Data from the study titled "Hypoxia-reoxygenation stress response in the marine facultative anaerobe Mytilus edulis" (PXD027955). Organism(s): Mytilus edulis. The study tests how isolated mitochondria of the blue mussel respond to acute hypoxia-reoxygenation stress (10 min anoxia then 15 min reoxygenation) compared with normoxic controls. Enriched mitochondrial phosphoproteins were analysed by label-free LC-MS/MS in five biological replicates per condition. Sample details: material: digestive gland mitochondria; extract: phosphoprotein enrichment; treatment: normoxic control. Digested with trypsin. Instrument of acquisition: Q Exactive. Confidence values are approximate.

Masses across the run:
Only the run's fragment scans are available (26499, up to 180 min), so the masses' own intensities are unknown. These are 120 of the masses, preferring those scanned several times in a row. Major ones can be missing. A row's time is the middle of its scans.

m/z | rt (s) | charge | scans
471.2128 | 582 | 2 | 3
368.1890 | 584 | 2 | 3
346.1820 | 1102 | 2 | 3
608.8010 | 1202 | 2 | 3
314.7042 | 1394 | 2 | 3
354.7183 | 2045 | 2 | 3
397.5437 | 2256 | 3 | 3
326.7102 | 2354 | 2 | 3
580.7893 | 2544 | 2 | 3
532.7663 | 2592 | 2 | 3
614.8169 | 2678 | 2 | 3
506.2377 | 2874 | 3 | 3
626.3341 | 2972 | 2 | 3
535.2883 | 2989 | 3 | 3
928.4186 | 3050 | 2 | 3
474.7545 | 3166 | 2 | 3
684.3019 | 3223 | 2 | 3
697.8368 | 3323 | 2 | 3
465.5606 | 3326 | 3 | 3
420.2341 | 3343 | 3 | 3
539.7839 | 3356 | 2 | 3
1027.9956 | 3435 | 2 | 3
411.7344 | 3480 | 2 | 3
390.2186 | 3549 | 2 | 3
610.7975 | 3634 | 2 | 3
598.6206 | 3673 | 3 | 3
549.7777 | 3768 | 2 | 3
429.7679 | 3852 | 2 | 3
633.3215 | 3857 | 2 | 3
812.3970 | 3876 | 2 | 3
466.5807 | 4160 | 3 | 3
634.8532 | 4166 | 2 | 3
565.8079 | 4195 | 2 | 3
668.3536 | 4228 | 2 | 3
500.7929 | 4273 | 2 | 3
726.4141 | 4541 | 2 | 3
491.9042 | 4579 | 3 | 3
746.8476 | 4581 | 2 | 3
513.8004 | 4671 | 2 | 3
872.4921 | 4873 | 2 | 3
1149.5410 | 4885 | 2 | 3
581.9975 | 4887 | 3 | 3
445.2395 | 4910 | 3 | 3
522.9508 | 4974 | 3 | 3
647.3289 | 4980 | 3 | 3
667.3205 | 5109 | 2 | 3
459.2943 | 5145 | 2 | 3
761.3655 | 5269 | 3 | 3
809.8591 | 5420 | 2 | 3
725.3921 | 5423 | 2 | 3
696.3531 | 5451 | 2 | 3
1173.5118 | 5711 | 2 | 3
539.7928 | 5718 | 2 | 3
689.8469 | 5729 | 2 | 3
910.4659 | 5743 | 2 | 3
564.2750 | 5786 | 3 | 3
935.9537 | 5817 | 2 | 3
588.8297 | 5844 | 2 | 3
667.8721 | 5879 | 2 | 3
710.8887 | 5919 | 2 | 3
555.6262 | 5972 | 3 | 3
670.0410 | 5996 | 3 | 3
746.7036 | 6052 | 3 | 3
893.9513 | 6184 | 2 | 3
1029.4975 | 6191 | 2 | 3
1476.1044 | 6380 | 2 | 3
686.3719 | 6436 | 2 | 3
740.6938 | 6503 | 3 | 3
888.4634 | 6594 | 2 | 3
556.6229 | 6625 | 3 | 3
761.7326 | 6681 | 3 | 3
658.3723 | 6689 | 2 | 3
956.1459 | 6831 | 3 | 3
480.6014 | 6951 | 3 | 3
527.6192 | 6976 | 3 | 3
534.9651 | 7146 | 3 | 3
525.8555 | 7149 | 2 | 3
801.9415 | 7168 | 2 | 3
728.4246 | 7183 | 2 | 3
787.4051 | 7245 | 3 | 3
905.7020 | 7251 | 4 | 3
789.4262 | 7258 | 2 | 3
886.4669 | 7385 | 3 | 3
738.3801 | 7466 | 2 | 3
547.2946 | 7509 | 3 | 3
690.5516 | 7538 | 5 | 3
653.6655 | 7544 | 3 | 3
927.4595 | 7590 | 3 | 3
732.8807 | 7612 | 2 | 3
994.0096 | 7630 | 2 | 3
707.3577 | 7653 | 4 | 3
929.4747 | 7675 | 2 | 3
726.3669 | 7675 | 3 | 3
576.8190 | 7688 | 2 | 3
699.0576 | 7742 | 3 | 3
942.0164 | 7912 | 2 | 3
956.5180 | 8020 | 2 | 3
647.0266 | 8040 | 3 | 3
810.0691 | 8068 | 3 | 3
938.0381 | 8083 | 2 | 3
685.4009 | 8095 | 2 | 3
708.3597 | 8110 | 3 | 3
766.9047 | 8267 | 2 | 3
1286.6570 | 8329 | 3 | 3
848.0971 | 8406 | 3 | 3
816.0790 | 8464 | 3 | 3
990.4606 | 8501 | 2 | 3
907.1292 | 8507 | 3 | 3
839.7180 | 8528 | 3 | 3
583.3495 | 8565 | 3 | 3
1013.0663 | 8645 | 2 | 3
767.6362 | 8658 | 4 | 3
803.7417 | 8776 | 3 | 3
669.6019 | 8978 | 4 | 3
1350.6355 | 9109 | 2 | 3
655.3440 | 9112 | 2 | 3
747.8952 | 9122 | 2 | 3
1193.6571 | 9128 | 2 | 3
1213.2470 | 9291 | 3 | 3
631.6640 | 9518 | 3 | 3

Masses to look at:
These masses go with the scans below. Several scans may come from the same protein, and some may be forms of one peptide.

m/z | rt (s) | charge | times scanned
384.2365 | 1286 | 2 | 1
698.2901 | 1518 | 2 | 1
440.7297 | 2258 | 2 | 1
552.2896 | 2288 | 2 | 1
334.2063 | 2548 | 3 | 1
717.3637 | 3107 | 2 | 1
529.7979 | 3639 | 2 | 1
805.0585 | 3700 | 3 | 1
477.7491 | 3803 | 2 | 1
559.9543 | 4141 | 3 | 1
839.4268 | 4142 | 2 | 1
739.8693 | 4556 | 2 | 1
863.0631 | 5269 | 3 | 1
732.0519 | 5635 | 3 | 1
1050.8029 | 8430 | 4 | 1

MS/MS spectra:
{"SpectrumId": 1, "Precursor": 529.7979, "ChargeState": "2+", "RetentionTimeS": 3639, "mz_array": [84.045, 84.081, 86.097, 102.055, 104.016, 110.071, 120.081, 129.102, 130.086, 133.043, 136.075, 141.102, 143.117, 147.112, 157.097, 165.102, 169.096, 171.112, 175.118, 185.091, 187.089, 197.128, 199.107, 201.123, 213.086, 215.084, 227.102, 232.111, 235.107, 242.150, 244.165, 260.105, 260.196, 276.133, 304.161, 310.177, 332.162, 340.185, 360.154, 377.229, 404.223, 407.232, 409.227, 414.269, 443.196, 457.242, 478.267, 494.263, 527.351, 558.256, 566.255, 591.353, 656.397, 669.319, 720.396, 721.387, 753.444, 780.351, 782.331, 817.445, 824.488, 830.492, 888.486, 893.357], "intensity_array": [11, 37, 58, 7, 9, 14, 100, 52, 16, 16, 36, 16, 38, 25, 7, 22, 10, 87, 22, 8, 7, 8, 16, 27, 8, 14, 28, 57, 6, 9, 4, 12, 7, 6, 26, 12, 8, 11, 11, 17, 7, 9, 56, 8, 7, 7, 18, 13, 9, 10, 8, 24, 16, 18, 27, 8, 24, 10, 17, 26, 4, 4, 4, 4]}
Best candidate: VAAPEIAM[Oxidation]IK
Probability correct: 99%
Source protein: ACAD10 (MEDL_20505, A0A8S3RDY9)
Peaks accounted for: 84.05 is imm. E-H2O, 84.08 is imm. K-NH3, 86.10 is imm. L/I, 102.06 is imm. E, 129.10 is y1-H2O, 130.09 is y1-NH3, 143.12 is a2, 147.11 is y1, 171.11 is b2, 242.15 is b3, 260.20 is y2, 332.16 is internal-IAM[Oxidation], 340.19 is internal-PEI, 377.23 is y7-CH4SO²⁺, 407.23 is y3, 409.23 is y7²⁺, 414.27 is y4-CH4SO, 478.27 is y4, 527.35 is y5-CH4SO, 558.26 is internal-PEIAM[Oxidation], 591.35 is y5, 656.40 is y6-CH4SO, 720.40 is y6, 753.44 is y7-CH4SO, 817.45 is y7, 824.49 is y8-CH4SO, 888.49 is y8

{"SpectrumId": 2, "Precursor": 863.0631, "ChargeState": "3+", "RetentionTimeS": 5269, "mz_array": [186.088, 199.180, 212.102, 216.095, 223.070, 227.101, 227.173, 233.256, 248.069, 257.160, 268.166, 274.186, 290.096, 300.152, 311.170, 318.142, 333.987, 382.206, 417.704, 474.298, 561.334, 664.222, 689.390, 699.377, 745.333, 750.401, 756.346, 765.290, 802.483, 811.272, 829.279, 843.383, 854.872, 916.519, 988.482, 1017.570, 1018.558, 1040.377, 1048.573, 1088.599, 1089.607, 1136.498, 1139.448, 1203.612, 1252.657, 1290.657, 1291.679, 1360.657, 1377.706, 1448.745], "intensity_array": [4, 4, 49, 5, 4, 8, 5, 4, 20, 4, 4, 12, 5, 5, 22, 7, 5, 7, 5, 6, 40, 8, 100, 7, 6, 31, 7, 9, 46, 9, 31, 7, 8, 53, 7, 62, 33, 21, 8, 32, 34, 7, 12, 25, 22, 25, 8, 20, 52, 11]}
Best candidate: SC[Carbamidomethyl]FGM[Oxidation]TEPNVASSDATNIQSSIVR
Probability correct: 99%
Source protein: ACAD10 (MEDL_20505, A0A8S3RDY9)
Peaks accounted for: 212.10 is internal-PN, 216.10 is internal-TN, 227.10 is internal-EP, 248.07 is b2, 257.16 is y2-NH3, 274.19 is y2, 290.10 is internal-SSD, 311.17 is internal-PNV, 382.21 is internal-PNVA, 474.30 is y4, 561.33 is y5, 689.39 is y6, 802.48 is y7, 811.27 is b7-H2O, 829.28 is b7, 916.52 is y8, 1017.57 is y9, 1040.38 is b9, 1088.60 is y10, 1089.61 is y10 13C, 1139.45 is b10, 1203.61 is y11, 1290.66 is y12, 1360.66 is y13-NH3, 1377.71 is y13, 1448.75 is y14

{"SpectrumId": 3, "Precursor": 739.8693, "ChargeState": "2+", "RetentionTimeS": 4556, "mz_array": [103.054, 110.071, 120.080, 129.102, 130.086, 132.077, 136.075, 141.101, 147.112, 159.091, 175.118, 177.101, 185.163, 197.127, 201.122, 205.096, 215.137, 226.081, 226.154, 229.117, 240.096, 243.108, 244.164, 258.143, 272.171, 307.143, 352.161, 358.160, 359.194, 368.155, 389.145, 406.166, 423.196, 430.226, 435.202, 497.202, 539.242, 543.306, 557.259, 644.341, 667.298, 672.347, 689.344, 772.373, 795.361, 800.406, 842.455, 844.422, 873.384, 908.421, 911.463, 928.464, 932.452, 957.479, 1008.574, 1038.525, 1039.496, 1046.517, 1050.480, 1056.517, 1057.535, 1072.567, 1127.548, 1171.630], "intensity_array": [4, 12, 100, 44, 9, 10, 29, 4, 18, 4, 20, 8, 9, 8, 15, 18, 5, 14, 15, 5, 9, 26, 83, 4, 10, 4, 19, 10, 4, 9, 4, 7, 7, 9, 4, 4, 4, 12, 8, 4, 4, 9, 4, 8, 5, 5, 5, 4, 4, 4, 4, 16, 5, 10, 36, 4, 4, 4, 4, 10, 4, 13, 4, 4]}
Best candidate: FGFAQQQELADPK
Probability correct: 99%
Source protein: Ggt (MEDL_59381, A0A8S3UTV0)
Peaks accounted for: 120.08 is imm. F, 129.10 is y1-H2O, 130.09 is y1-NH3, 147.11 is y1, 177.10 is a2, 205.10 is b2, 226.15 is y2-H2O, 244.16 is y2, 352.16 is b3, 359.19 is y3, 423.20 is b4, 430.23 is y4, 543.31 is y5, 672.35 is y6, 800.41 is y7, 928.46 is y8, 1038.53 is y9-H2O, 1039.50 is y9-NH3, 1056.52 is y9, 1127.55 is y10

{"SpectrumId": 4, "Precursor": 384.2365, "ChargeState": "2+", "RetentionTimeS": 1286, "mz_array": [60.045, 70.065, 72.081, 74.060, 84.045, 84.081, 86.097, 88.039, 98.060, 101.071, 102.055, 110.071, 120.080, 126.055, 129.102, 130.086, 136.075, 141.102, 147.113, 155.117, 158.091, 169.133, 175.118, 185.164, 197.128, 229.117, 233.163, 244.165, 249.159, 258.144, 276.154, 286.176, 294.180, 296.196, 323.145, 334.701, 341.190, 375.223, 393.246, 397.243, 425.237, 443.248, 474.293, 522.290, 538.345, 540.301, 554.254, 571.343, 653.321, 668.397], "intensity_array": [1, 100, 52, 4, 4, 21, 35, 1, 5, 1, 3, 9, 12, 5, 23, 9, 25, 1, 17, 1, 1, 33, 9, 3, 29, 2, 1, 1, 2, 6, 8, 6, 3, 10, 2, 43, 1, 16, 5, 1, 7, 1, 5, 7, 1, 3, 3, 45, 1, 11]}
Best candidate: VPPVVEK
Probability correct: 99%
Source protein: a variant or close relative of ACAD10 (MEDL_20505, A0A8S3RDY9)
Peaks accounted for: 70.07 is imm. P, 72.08 is imm. V, 84.05 is imm. E-H2O, 84.08 is imm. K-NH3, 102.06 is imm. E, 129.10 is y1-H2O, 130.09 is y1-NH3, 147.11 is y1, 169.13 is a2, 197.13 is b2, 229.12 is internal-VE, 258.14 is y2-H2O, 276.15 is y2, 286.18 is y5²⁺, 294.18 is b3, 296.20 is internal-PVV, 334.70 is y6²⁺, 375.22 is y3, 393.25 is b4, 425.24 is internal-PVVE, 474.29 is y4, 522.29 is internal-PPVVE, 571.34 is y5, 668.40 is y6

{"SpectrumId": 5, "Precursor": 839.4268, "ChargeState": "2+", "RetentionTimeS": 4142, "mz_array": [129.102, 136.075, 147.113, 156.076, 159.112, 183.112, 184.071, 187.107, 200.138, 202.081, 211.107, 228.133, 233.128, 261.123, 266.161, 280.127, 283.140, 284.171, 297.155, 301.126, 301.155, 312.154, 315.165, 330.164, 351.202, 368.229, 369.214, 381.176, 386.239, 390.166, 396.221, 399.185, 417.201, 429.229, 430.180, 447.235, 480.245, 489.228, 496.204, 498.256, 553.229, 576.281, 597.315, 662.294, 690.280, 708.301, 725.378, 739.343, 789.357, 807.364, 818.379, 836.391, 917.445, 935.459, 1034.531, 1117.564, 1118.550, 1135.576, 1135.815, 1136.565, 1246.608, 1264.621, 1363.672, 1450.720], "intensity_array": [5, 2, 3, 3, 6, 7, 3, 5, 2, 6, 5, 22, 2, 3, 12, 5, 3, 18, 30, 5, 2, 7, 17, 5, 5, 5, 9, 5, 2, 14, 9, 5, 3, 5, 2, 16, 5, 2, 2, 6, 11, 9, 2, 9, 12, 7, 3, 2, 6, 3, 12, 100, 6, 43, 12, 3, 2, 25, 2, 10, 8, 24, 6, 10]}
Best candidate: LNSVETVVPYEYHK
Probability correct: 99%
Source protein: Transmembrane 9 superfamily member (MEDL_65422, A0A8S3V8G7)
Peaks accounted for: 129.10 is y1-H2O, 136.08 is imm. Y, 147.11 is y1, 159.11 is internal-SV-CO, 184.07 is internal-NS-H2O, 187.11 is internal-SV, 200.14 is a2, 202.08 is internal-NS, 211.11 is b2-NH3, 228.13 is b2, 233.13 is internal-PY-CO, 261.12 is internal-PY, 266.16 is y2-H2O, 284.17 is y2, 297.16 is b3-H2O, 301.13 is internal-YH, 312.15 is internal-VET-H2O, 315.17 is b3, 330.16 is internal-VET, 390.17 is internal-PYE, 396.22 is b4-H2O, 447.24 is y3, 553.23 is internal-PYEY, 576.28 is y4, 725.38 is b7-H2O, 739.34 is y5, 818.38 is y6-H2O, 836.39 is y6, 917.45 is y7-H2O, 935.46 is y7, 1034.53 is y8, 1117.56 is y9-H2O, 1118.55 is y9-NH3, 1135.58 is y9, 1246.61 is y10-H2O, 1264.62 is y10, 1450.72 is y12

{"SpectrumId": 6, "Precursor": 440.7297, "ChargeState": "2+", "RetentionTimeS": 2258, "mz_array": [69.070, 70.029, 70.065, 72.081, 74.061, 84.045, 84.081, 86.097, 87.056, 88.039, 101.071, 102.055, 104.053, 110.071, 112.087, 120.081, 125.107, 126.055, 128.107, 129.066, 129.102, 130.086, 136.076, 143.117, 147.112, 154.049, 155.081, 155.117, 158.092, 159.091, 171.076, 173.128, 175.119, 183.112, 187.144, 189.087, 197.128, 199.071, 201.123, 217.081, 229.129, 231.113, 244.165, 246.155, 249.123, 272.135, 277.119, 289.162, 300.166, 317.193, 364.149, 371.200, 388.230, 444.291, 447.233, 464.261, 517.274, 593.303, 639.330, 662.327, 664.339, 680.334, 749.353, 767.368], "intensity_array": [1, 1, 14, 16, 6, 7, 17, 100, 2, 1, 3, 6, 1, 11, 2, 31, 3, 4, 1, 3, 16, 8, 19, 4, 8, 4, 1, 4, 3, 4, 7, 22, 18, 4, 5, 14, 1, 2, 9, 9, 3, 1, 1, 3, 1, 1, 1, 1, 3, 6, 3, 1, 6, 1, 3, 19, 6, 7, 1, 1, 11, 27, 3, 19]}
Best candidate: LSSEFAAR
Probability correct: 99%
Source protein: SLC25A46 (MEDL_34671, A0A8S3SI59)
Peaks accounted for: 84.05 is imm. E-H2O, 86.10 is imm. L/I, 102.06 is imm. E, 112.09 is imm. R-NH3, 120.08 is imm. F, 158.09 is y1-NH3, 173.13 is a2, 175.12 is y1, 183.11 is b2-H2O, 189.09 is internal-SE-CO, 199.07 is internal-SE-H2O, 201.12 is b2, 217.08 is internal-SE, 229.13 is y2-NH3, 246.16 is y2, 249.12 is internal-EF-CO, 277.12 is internal-EF, 300.17 is y3-NH3, 317.19 is y3, 364.15 is internal-SEF, 447.23 is y4-NH3, 464.26 is y4, 593.30 is y5, 662.33 is y6-H2O, 680.33 is y6, 749.35 is y7-H2O, 767.37 is y7

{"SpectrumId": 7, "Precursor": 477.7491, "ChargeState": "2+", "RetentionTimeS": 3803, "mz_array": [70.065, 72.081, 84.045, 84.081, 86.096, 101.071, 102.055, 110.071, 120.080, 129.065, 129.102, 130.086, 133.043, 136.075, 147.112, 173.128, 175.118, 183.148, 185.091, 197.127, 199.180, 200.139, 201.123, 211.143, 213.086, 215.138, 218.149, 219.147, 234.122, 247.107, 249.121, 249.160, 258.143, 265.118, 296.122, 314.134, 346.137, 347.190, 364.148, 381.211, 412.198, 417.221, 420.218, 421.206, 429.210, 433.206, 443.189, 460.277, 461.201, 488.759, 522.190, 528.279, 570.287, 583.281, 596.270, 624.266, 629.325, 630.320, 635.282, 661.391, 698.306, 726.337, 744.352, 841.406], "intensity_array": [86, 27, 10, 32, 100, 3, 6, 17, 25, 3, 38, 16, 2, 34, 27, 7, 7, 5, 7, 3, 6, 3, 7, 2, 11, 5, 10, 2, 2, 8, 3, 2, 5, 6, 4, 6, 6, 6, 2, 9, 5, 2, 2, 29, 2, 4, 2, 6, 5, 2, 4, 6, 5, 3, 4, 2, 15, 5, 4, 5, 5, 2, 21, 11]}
Best candidate: LPDTFYAK
Probability correct: 99%
Source protein: Peroxisomal ATPase PEX1 (MEDL_33243, A0A8S3SNT2)
Peaks accounted for: 70.07 is imm. P, 84.08 is imm. K-NH3, 86.10 is imm. L/I, 120.08 is imm. F, 129.10 is y1-H2O, 130.09 is y1-NH3, 136.08 is imm. Y, 147.11 is y1, 183.15 is a2, 185.09 is internal-PD-CO, 200.14 is y2-H2O, 201.12 is y2-NH3, 211.14 is b2, 213.09 is internal-PD, 218.15 is y2, 249.12 is internal-TF, 296.12 is internal-PDT-H2O, 314.13 is internal-PDT, 346.14 is internal-DTF-H2O, 364.15 is internal-DTF, 381.21 is y3, 412.20 is y7-H2O²⁺, 421.21 is y7²⁺, 461.20 is internal-PDTF, 528.28 is y4, 624.27 is internal-PDTFY, 629.33 is y5, 726.34 is y6-H2O, 744.35 is y6, 841.41 is y7

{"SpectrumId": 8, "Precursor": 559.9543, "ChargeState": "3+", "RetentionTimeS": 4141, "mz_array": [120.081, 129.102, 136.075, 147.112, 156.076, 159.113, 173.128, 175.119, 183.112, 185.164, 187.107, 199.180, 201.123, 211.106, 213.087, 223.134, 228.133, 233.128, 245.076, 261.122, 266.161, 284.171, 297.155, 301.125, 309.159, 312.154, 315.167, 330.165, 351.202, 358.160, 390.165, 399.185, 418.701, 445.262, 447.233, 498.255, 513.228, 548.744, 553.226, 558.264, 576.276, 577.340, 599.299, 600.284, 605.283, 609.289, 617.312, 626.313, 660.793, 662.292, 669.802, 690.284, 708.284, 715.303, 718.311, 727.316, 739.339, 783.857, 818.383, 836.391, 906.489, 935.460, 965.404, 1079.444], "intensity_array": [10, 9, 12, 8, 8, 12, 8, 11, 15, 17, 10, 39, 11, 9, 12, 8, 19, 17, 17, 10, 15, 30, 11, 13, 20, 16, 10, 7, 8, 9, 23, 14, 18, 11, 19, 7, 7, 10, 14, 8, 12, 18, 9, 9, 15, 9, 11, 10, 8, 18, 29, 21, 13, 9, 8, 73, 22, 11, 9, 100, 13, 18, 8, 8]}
The same neutral mass as scan 5, in a different charge state and at about the same time. Shared peaks include scan 5's b3, y1, y2, y3, y4, y5, y6 and y7.
Best candidate: LNSVETVVPYEYHK
Probability correct: 99%
Source protein: Transmembrane 9 superfamily member (MEDL_65422, A0A8S3V8G7)
Peaks accounted for: 129.10 is y1-H2O, 136.08 is imm. Y, 147.11 is y1, 211.11 is b2-NH3, 228.13 is b2, 266.16 is y2-H2O, 284.17 is y2, 297.16 is b3-H2O, 312.15 is internal-VET-H2O, 315.17 is b3, 330.17 is internal-VET, 390.17 is internal-PYE, 418.70 is y6²⁺, 447.23 is y3, 553.23 is internal-PYEY, 558.26 is y4-H2O, 576.28 is y4, 626.31 is b6-H2O, 690.28 is internal-PYEYH, 739.34 is y5, 818.38 is y6-H2O, 836.39 is y6, 935.46 is y7

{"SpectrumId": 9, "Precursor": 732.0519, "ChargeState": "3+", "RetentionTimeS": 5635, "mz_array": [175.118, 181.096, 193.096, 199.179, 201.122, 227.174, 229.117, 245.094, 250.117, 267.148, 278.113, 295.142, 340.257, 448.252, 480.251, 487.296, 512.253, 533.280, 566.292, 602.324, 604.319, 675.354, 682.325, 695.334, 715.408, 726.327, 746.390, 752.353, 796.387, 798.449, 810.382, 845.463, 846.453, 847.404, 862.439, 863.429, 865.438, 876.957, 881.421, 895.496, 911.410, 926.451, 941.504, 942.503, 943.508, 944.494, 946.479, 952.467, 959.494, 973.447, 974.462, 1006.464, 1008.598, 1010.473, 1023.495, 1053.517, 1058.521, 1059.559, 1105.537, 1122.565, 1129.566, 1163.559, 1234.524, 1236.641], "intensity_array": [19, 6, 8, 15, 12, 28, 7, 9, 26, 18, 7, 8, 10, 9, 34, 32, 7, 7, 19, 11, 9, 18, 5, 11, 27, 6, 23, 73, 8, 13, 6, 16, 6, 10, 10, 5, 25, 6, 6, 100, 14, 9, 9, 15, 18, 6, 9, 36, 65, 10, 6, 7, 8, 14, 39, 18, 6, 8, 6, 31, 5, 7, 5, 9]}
Best candidate: NYPIGHQAAAVIPM[Oxidation]LDLAQR
Probability correct: 99%
Source protein: NDUFV2 (MEDL_39194, A0A8S3T3R2)
Peaks accounted for: 175.12 is y1, 250.12 is a2, 278.11 is b2, 448.25 is y8-CH4SO²⁺, 480.25 is y8²⁺, 487.30 is y4, 512.25 is b10²⁺, 533.28 is internal-PIGHQ, 602.32 is y5, 604.32 is internal-PIGHQA, 682.33 is b6, 715.41 is y6, 798.45 is y7-CH4SO, 810.38 is b7, 862.44 is y7, 881.42 is b8, 895.50 is y8-CH4SO, 946.48 is b18²⁺, 952.47 is b9, 959.49 is y8, 1006.46 is b10-NH3, 1023.50 is b10, 1105.54 is b11-NH3, 1122.57 is b11

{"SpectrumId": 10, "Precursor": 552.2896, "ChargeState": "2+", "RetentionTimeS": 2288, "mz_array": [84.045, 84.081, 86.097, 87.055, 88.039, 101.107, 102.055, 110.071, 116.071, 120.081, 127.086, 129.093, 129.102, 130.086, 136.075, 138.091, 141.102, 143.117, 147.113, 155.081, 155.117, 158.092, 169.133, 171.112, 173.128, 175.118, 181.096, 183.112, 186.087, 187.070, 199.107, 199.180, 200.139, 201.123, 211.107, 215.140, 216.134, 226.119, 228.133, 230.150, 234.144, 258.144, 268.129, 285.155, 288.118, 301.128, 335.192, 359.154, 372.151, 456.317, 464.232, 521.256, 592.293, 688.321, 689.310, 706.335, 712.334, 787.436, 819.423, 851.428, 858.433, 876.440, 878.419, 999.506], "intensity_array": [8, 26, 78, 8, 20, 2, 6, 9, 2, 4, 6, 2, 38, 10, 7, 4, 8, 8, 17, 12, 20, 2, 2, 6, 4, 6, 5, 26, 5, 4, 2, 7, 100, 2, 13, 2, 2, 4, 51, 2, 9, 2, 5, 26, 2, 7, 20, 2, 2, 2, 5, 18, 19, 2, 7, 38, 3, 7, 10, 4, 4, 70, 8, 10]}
Best candidate: NLGINAGETSK
Probability correct: 99%
Source protein: NDUFV2 (MEDL_39194, A0A8S3T3R2)
Peaks accounted for: 84.05 is imm. E-H2O, 84.08 is imm. K-NH3, 86.10 is imm. L/I, 87.06 is a1, 101.11 is imm. K, 102.06 is imm. E, 129.10 is y1-H2O, 130.09 is y1-NH3, 143.12 is internal-LG-CO, 147.11 is y1, 158.09 is internal-NA-CO, 171.11 is internal-LG, 186.09 is internal-NA, 187.07 is internal-GE, 200.14 is a2, 211.11 is b2-NH3, 216.13 is y2-H2O, 228.13 is b2, 234.14 is y2, 268.13 is b3-NH3, 285.16 is b3, 288.12 is internal-GET, 335.19 is y3, 359.15 is internal-AGET, 372.15 is internal-NAGE, 464.23 is y4, 521.26 is y5, 592.29 is y6, 688.32 is y7-H2O, 689.31 is y7-NH3, 706.34 is y7, 819.42 is y8, 858.43 is y9-H2O, 876.44 is y9

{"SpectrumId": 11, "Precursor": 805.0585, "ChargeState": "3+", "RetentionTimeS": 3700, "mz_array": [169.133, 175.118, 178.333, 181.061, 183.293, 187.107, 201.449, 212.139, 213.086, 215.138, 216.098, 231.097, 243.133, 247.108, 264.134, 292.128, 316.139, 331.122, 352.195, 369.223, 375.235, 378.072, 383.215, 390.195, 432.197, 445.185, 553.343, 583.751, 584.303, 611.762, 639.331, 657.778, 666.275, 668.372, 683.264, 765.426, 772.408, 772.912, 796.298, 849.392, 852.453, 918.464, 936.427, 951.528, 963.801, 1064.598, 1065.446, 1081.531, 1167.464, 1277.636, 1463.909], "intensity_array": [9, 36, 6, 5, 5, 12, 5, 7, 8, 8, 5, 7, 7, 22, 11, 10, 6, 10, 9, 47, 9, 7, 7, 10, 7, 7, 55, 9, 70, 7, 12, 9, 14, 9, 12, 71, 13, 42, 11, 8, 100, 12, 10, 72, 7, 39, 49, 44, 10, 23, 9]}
Best candidate: QYSTAAGHGNAGSM[Oxidation]IVSPDALPPR
Probability correct: 90%
Source protein: ACAD10 (MEDL_20505, A0A8S3RDY9)
Peaks accounted for: 175.12 is y1, 187.11 is internal-VS, 213.09 is internal-PD, 216.10 is internal-AGS, 264.13 is a2, 292.13 is b2, 352.20 is y3-NH3, 369.22 is y3, 383.22 is y7²⁺, 553.34 is y5, 666.28 is b14-H2O²⁺, 668.37 is y6, 765.43 is y7, 852.45 is y8, 951.53 is y9, 1064.60 is y10

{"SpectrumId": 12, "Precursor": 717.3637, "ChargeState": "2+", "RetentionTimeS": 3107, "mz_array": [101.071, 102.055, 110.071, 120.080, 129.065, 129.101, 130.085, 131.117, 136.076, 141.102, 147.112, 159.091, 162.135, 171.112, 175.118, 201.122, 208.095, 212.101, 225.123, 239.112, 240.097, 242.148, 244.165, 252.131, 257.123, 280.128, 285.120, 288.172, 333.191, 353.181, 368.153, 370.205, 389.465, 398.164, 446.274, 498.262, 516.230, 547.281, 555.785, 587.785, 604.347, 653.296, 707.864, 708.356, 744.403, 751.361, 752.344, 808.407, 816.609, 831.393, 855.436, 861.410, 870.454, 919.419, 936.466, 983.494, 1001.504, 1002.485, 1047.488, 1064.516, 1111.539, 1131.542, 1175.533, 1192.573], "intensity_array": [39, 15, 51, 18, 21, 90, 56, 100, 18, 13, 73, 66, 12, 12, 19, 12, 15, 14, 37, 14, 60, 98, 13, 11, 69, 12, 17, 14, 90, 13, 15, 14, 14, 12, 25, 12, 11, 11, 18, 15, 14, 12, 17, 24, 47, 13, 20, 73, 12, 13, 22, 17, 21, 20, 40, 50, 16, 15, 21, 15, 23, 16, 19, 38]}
Best candidate: LQQQQGM[Oxidation]SALWK
Probability correct: 99%
Source protein: SLC25A46 (MEDL_34671, A0A8S3SI59)
Peaks accounted for: 101.07 is imm. Q, 129.10 is y1-H2O, 130.09 is y1-NH3, 147.11 is y1, 159.09 is imm. W, 225.12 is b2-NH3, 242.15 is b2, 257.12 is internal-QQ, 333.19 is y2, 353.18 is b3-NH3, 370.21 is b3, 446.27 is y3, 498.26 is b4, 587.79 is y10-H2O²⁺, 604.35 is y5, 708.36 is precursor-H2O²⁺, 744.40 is y7-CH4SO, 808.41 is y7, 919.42 is y8-NH3, 936.47 is y8, 1047.49 is y9-NH3, 1064.52 is y9, 1175.53 is y10-NH3, 1192.57 is y10

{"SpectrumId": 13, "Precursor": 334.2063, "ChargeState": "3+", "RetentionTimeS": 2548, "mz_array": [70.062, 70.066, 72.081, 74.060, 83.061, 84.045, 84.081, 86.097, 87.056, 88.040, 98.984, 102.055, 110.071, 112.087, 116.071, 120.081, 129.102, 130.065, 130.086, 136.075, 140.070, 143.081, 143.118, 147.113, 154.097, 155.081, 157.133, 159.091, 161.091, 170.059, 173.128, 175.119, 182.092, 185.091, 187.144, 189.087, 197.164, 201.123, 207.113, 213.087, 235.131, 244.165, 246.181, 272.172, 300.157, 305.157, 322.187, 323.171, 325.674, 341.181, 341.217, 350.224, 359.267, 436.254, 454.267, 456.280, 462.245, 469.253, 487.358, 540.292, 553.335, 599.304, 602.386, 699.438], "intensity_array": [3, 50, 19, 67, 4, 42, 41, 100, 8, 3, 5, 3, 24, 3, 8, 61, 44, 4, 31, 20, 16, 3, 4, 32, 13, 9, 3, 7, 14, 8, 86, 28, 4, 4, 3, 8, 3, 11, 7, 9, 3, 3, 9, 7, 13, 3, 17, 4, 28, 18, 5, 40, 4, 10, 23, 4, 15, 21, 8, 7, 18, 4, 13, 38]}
Best candidate: TSLPDKLVK
Probability correct: 99%
Source protein: Protein SSUH2 homolog (MEDL_7578, A0A8S3QBH7)
Peaks accounted for: 70.07 is imm. P, 72.08 is imm. V, 74.06 is y1²⁺, 84.08 is imm. K-NH3, 86.10 is imm. L/I, 88.04 is imm. D, 129.10 is y1-H2O, 130.09 is y1-NH3, 147.11 is y1, 161.09 is a2, 189.09 is b2, 246.18 is y2, 341.18 is internal-PDK, 341.22 is y6-H2O²⁺, 350.22 is y6²⁺, 359.27 is y3, 454.27 is internal-LPDK, 456.28 is internal-DKLV, 487.36 is y4, 553.34 is internal-PDKLV, 602.39 is y5, 699.44 is y6

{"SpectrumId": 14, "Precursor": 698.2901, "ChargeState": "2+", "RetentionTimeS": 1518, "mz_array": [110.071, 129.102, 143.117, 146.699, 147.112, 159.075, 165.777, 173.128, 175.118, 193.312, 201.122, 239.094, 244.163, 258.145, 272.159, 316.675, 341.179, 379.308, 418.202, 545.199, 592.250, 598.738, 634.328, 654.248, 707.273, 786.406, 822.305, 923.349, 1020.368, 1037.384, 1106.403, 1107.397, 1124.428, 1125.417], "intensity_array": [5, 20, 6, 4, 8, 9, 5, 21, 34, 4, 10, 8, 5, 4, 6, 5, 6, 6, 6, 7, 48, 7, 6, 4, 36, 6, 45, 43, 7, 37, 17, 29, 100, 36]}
Best candidate: TGISNTDDC[Propionamide]QDR
Probability correct: 90%
Source protein: Alkylglycerone-phosphate synthase (MEDL_44639, A0A8S3TNK3)
Peaks accounted for: 159.08 is b2, 173.13 is internal-IS-CO, 175.12 is y1, 201.12 is internal-IS, 244.16 is a3, 258.15 is internal-GIS, 272.16 is b3, 341.18 is b4-H2O, 418.20 is y3, 592.25 is y4, 707.27 is y5, 822.31 is y6, 923.35 is y7, 1020.37 is y8-NH3, 1037.38 is y8, 1106.40 is y9-H2O, 1107.40 is y9-NH3, 1124.43 is y9

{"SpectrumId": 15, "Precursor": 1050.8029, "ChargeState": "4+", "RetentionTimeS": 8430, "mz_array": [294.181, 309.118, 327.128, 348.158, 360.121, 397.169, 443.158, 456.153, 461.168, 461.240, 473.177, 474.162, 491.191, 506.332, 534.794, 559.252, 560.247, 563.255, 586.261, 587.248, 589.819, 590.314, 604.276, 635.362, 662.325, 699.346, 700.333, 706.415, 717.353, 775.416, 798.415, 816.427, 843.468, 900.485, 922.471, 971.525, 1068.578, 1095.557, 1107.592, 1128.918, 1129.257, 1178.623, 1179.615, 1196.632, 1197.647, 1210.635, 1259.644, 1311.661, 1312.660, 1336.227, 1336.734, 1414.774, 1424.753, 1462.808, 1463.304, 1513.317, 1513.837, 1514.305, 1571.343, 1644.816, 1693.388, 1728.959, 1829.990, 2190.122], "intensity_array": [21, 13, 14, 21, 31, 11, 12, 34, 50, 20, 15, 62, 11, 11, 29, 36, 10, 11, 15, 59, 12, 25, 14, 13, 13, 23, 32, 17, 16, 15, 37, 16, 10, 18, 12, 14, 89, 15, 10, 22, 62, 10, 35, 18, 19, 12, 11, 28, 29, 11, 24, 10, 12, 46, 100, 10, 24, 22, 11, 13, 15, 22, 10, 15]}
Best candidate: QQSM[Oxidation]ILVPM[Oxidation]DTPGVTIVRPLTVFGYLDQPAGHAEVLFK
Probability correct: 99%
Source protein: ACAD10 (MEDL_20505, A0A8S3RDY9)
Peaks accounted for: 294.18 is y2, 327.13 is b3-NH3, 348.16 is internal-SM[Oxidation]I, 360.12 is internal-PM[Oxidation]D, 461.17 is internal-PM[Oxidation]DT, 461.24 is internal-SM[Oxidation]IL, 473.18 is b4-H2O, 474.16 is b4-NH3, 491.19 is b4, 506.33 is y4, 534.79 is y10²⁺, 563.26 is internal-PAGHAE, 586.26 is b5-H2O, 587.25 is b5-NH3, 589.82 is y11-H2O²⁺, 590.31 is y11-NH3²⁺, 604.28 is b5, 699.35 is b6-H2O, 700.33 is b6-NH3, 706.42 is y6, 717.35 is b6, 798.42 is b7-H2O, 816.43 is b7, 843.47 is y7, 900.49 is y8, 971.53 is y9, 1068.58 is y10, 1128.92 is y31³⁺, 1129.26 is y31³⁺ 13C, 1178.62 is y11-H2O, 1179.62 is y21²⁺, 1196.63 is y11, 1311.66 is y12, 1312.66 is y12 13C, 1336.23 is y24²⁺, 1336.73 is y24²⁺ 13C, 1424.75 is y13, 1462.81 is y27²⁺, 1463.30 is y27²⁺ 13C, 1513.32 is y28²⁺, 1644.82 is y15

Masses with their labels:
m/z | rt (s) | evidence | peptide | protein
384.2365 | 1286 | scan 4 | VPPVVEK | a variant or close relative of ACAD10 (A0A8S3RDY9)
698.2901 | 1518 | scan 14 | TGISNTDDC[Propionamide]QDR | Alkylglycerone-phosphate synthase (A0A8S3TNK3)
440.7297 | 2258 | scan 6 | LSSEFAAR | SLC25A46 (A0A8S3SI59)
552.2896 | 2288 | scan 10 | NLGINAGETSK | NDUFV2 (A0A8S3T3R2)
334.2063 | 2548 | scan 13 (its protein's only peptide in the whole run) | TSLPDKLVK | Protein SSUH2 homolog (A0A8S3QBH7) (rests on one peptide)
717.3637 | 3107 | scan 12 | LQQQQGM[Oxidation]SALWK | SLC25A46 (A0A8S3SI59)
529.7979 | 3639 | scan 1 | VAAPEIAM[Oxidation]IK | ACAD10 (A0A8S3RDY9)
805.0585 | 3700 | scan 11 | QYSTAAGHGNAGSM[Oxidation]IVSPDALPPR | ACAD10 (A0A8S3RDY9)
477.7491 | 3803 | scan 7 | LPDTFYAK | Peroxisomal ATPase PEX1 (A0A8S3SNT2)
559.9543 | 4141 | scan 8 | LNSVETVVPYEYHK | Transmembrane 9 superfamily member (A0A8S3V8G7)
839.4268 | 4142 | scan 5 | LNSVETVVPYEYHK | Transmembrane 9 superfamily member (A0A8S3V8G7)
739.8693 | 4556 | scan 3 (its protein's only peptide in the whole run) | FGFAQQQELADPK | Ggt (A0A8S3UTV0) (rests on one peptide)
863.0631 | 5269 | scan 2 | SC[Carbamidomethyl]FGM[Oxidation]TEPNVASSDATNIQSSIVR | ACAD10 (A0A8S3RDY9)
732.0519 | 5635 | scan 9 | NYPIGHQAAAVIPM[Oxidation]LDLAQR | NDUFV2 (A0A8S3T3R2)
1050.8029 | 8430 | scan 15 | QQSM[Oxidation]ILVPM[Oxidation]DTPGVTIVRPLTVFGYLDQPAGHAEVLFK | ACAD10 (A0A8S3RDY9)

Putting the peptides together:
- Scans 1, 2, 4, 11 and 15: 5 peptides of ACAD10 (MEDL_20505, A0A8S3RDY9) or of its close relatives.
- Scans 6 and 12: 2 peptides of SLC25A46 (MEDL_34671, A0A8S3SI59). These scans cover residues 107-118 and 374-381 of its 388 residues.
- Scans 9 and 10: 2 peptides of NDUFV2 (MEDL_39194, A0A8S3T3R2). These scans cover residues 63-82 and 151-161 of its 248 residues.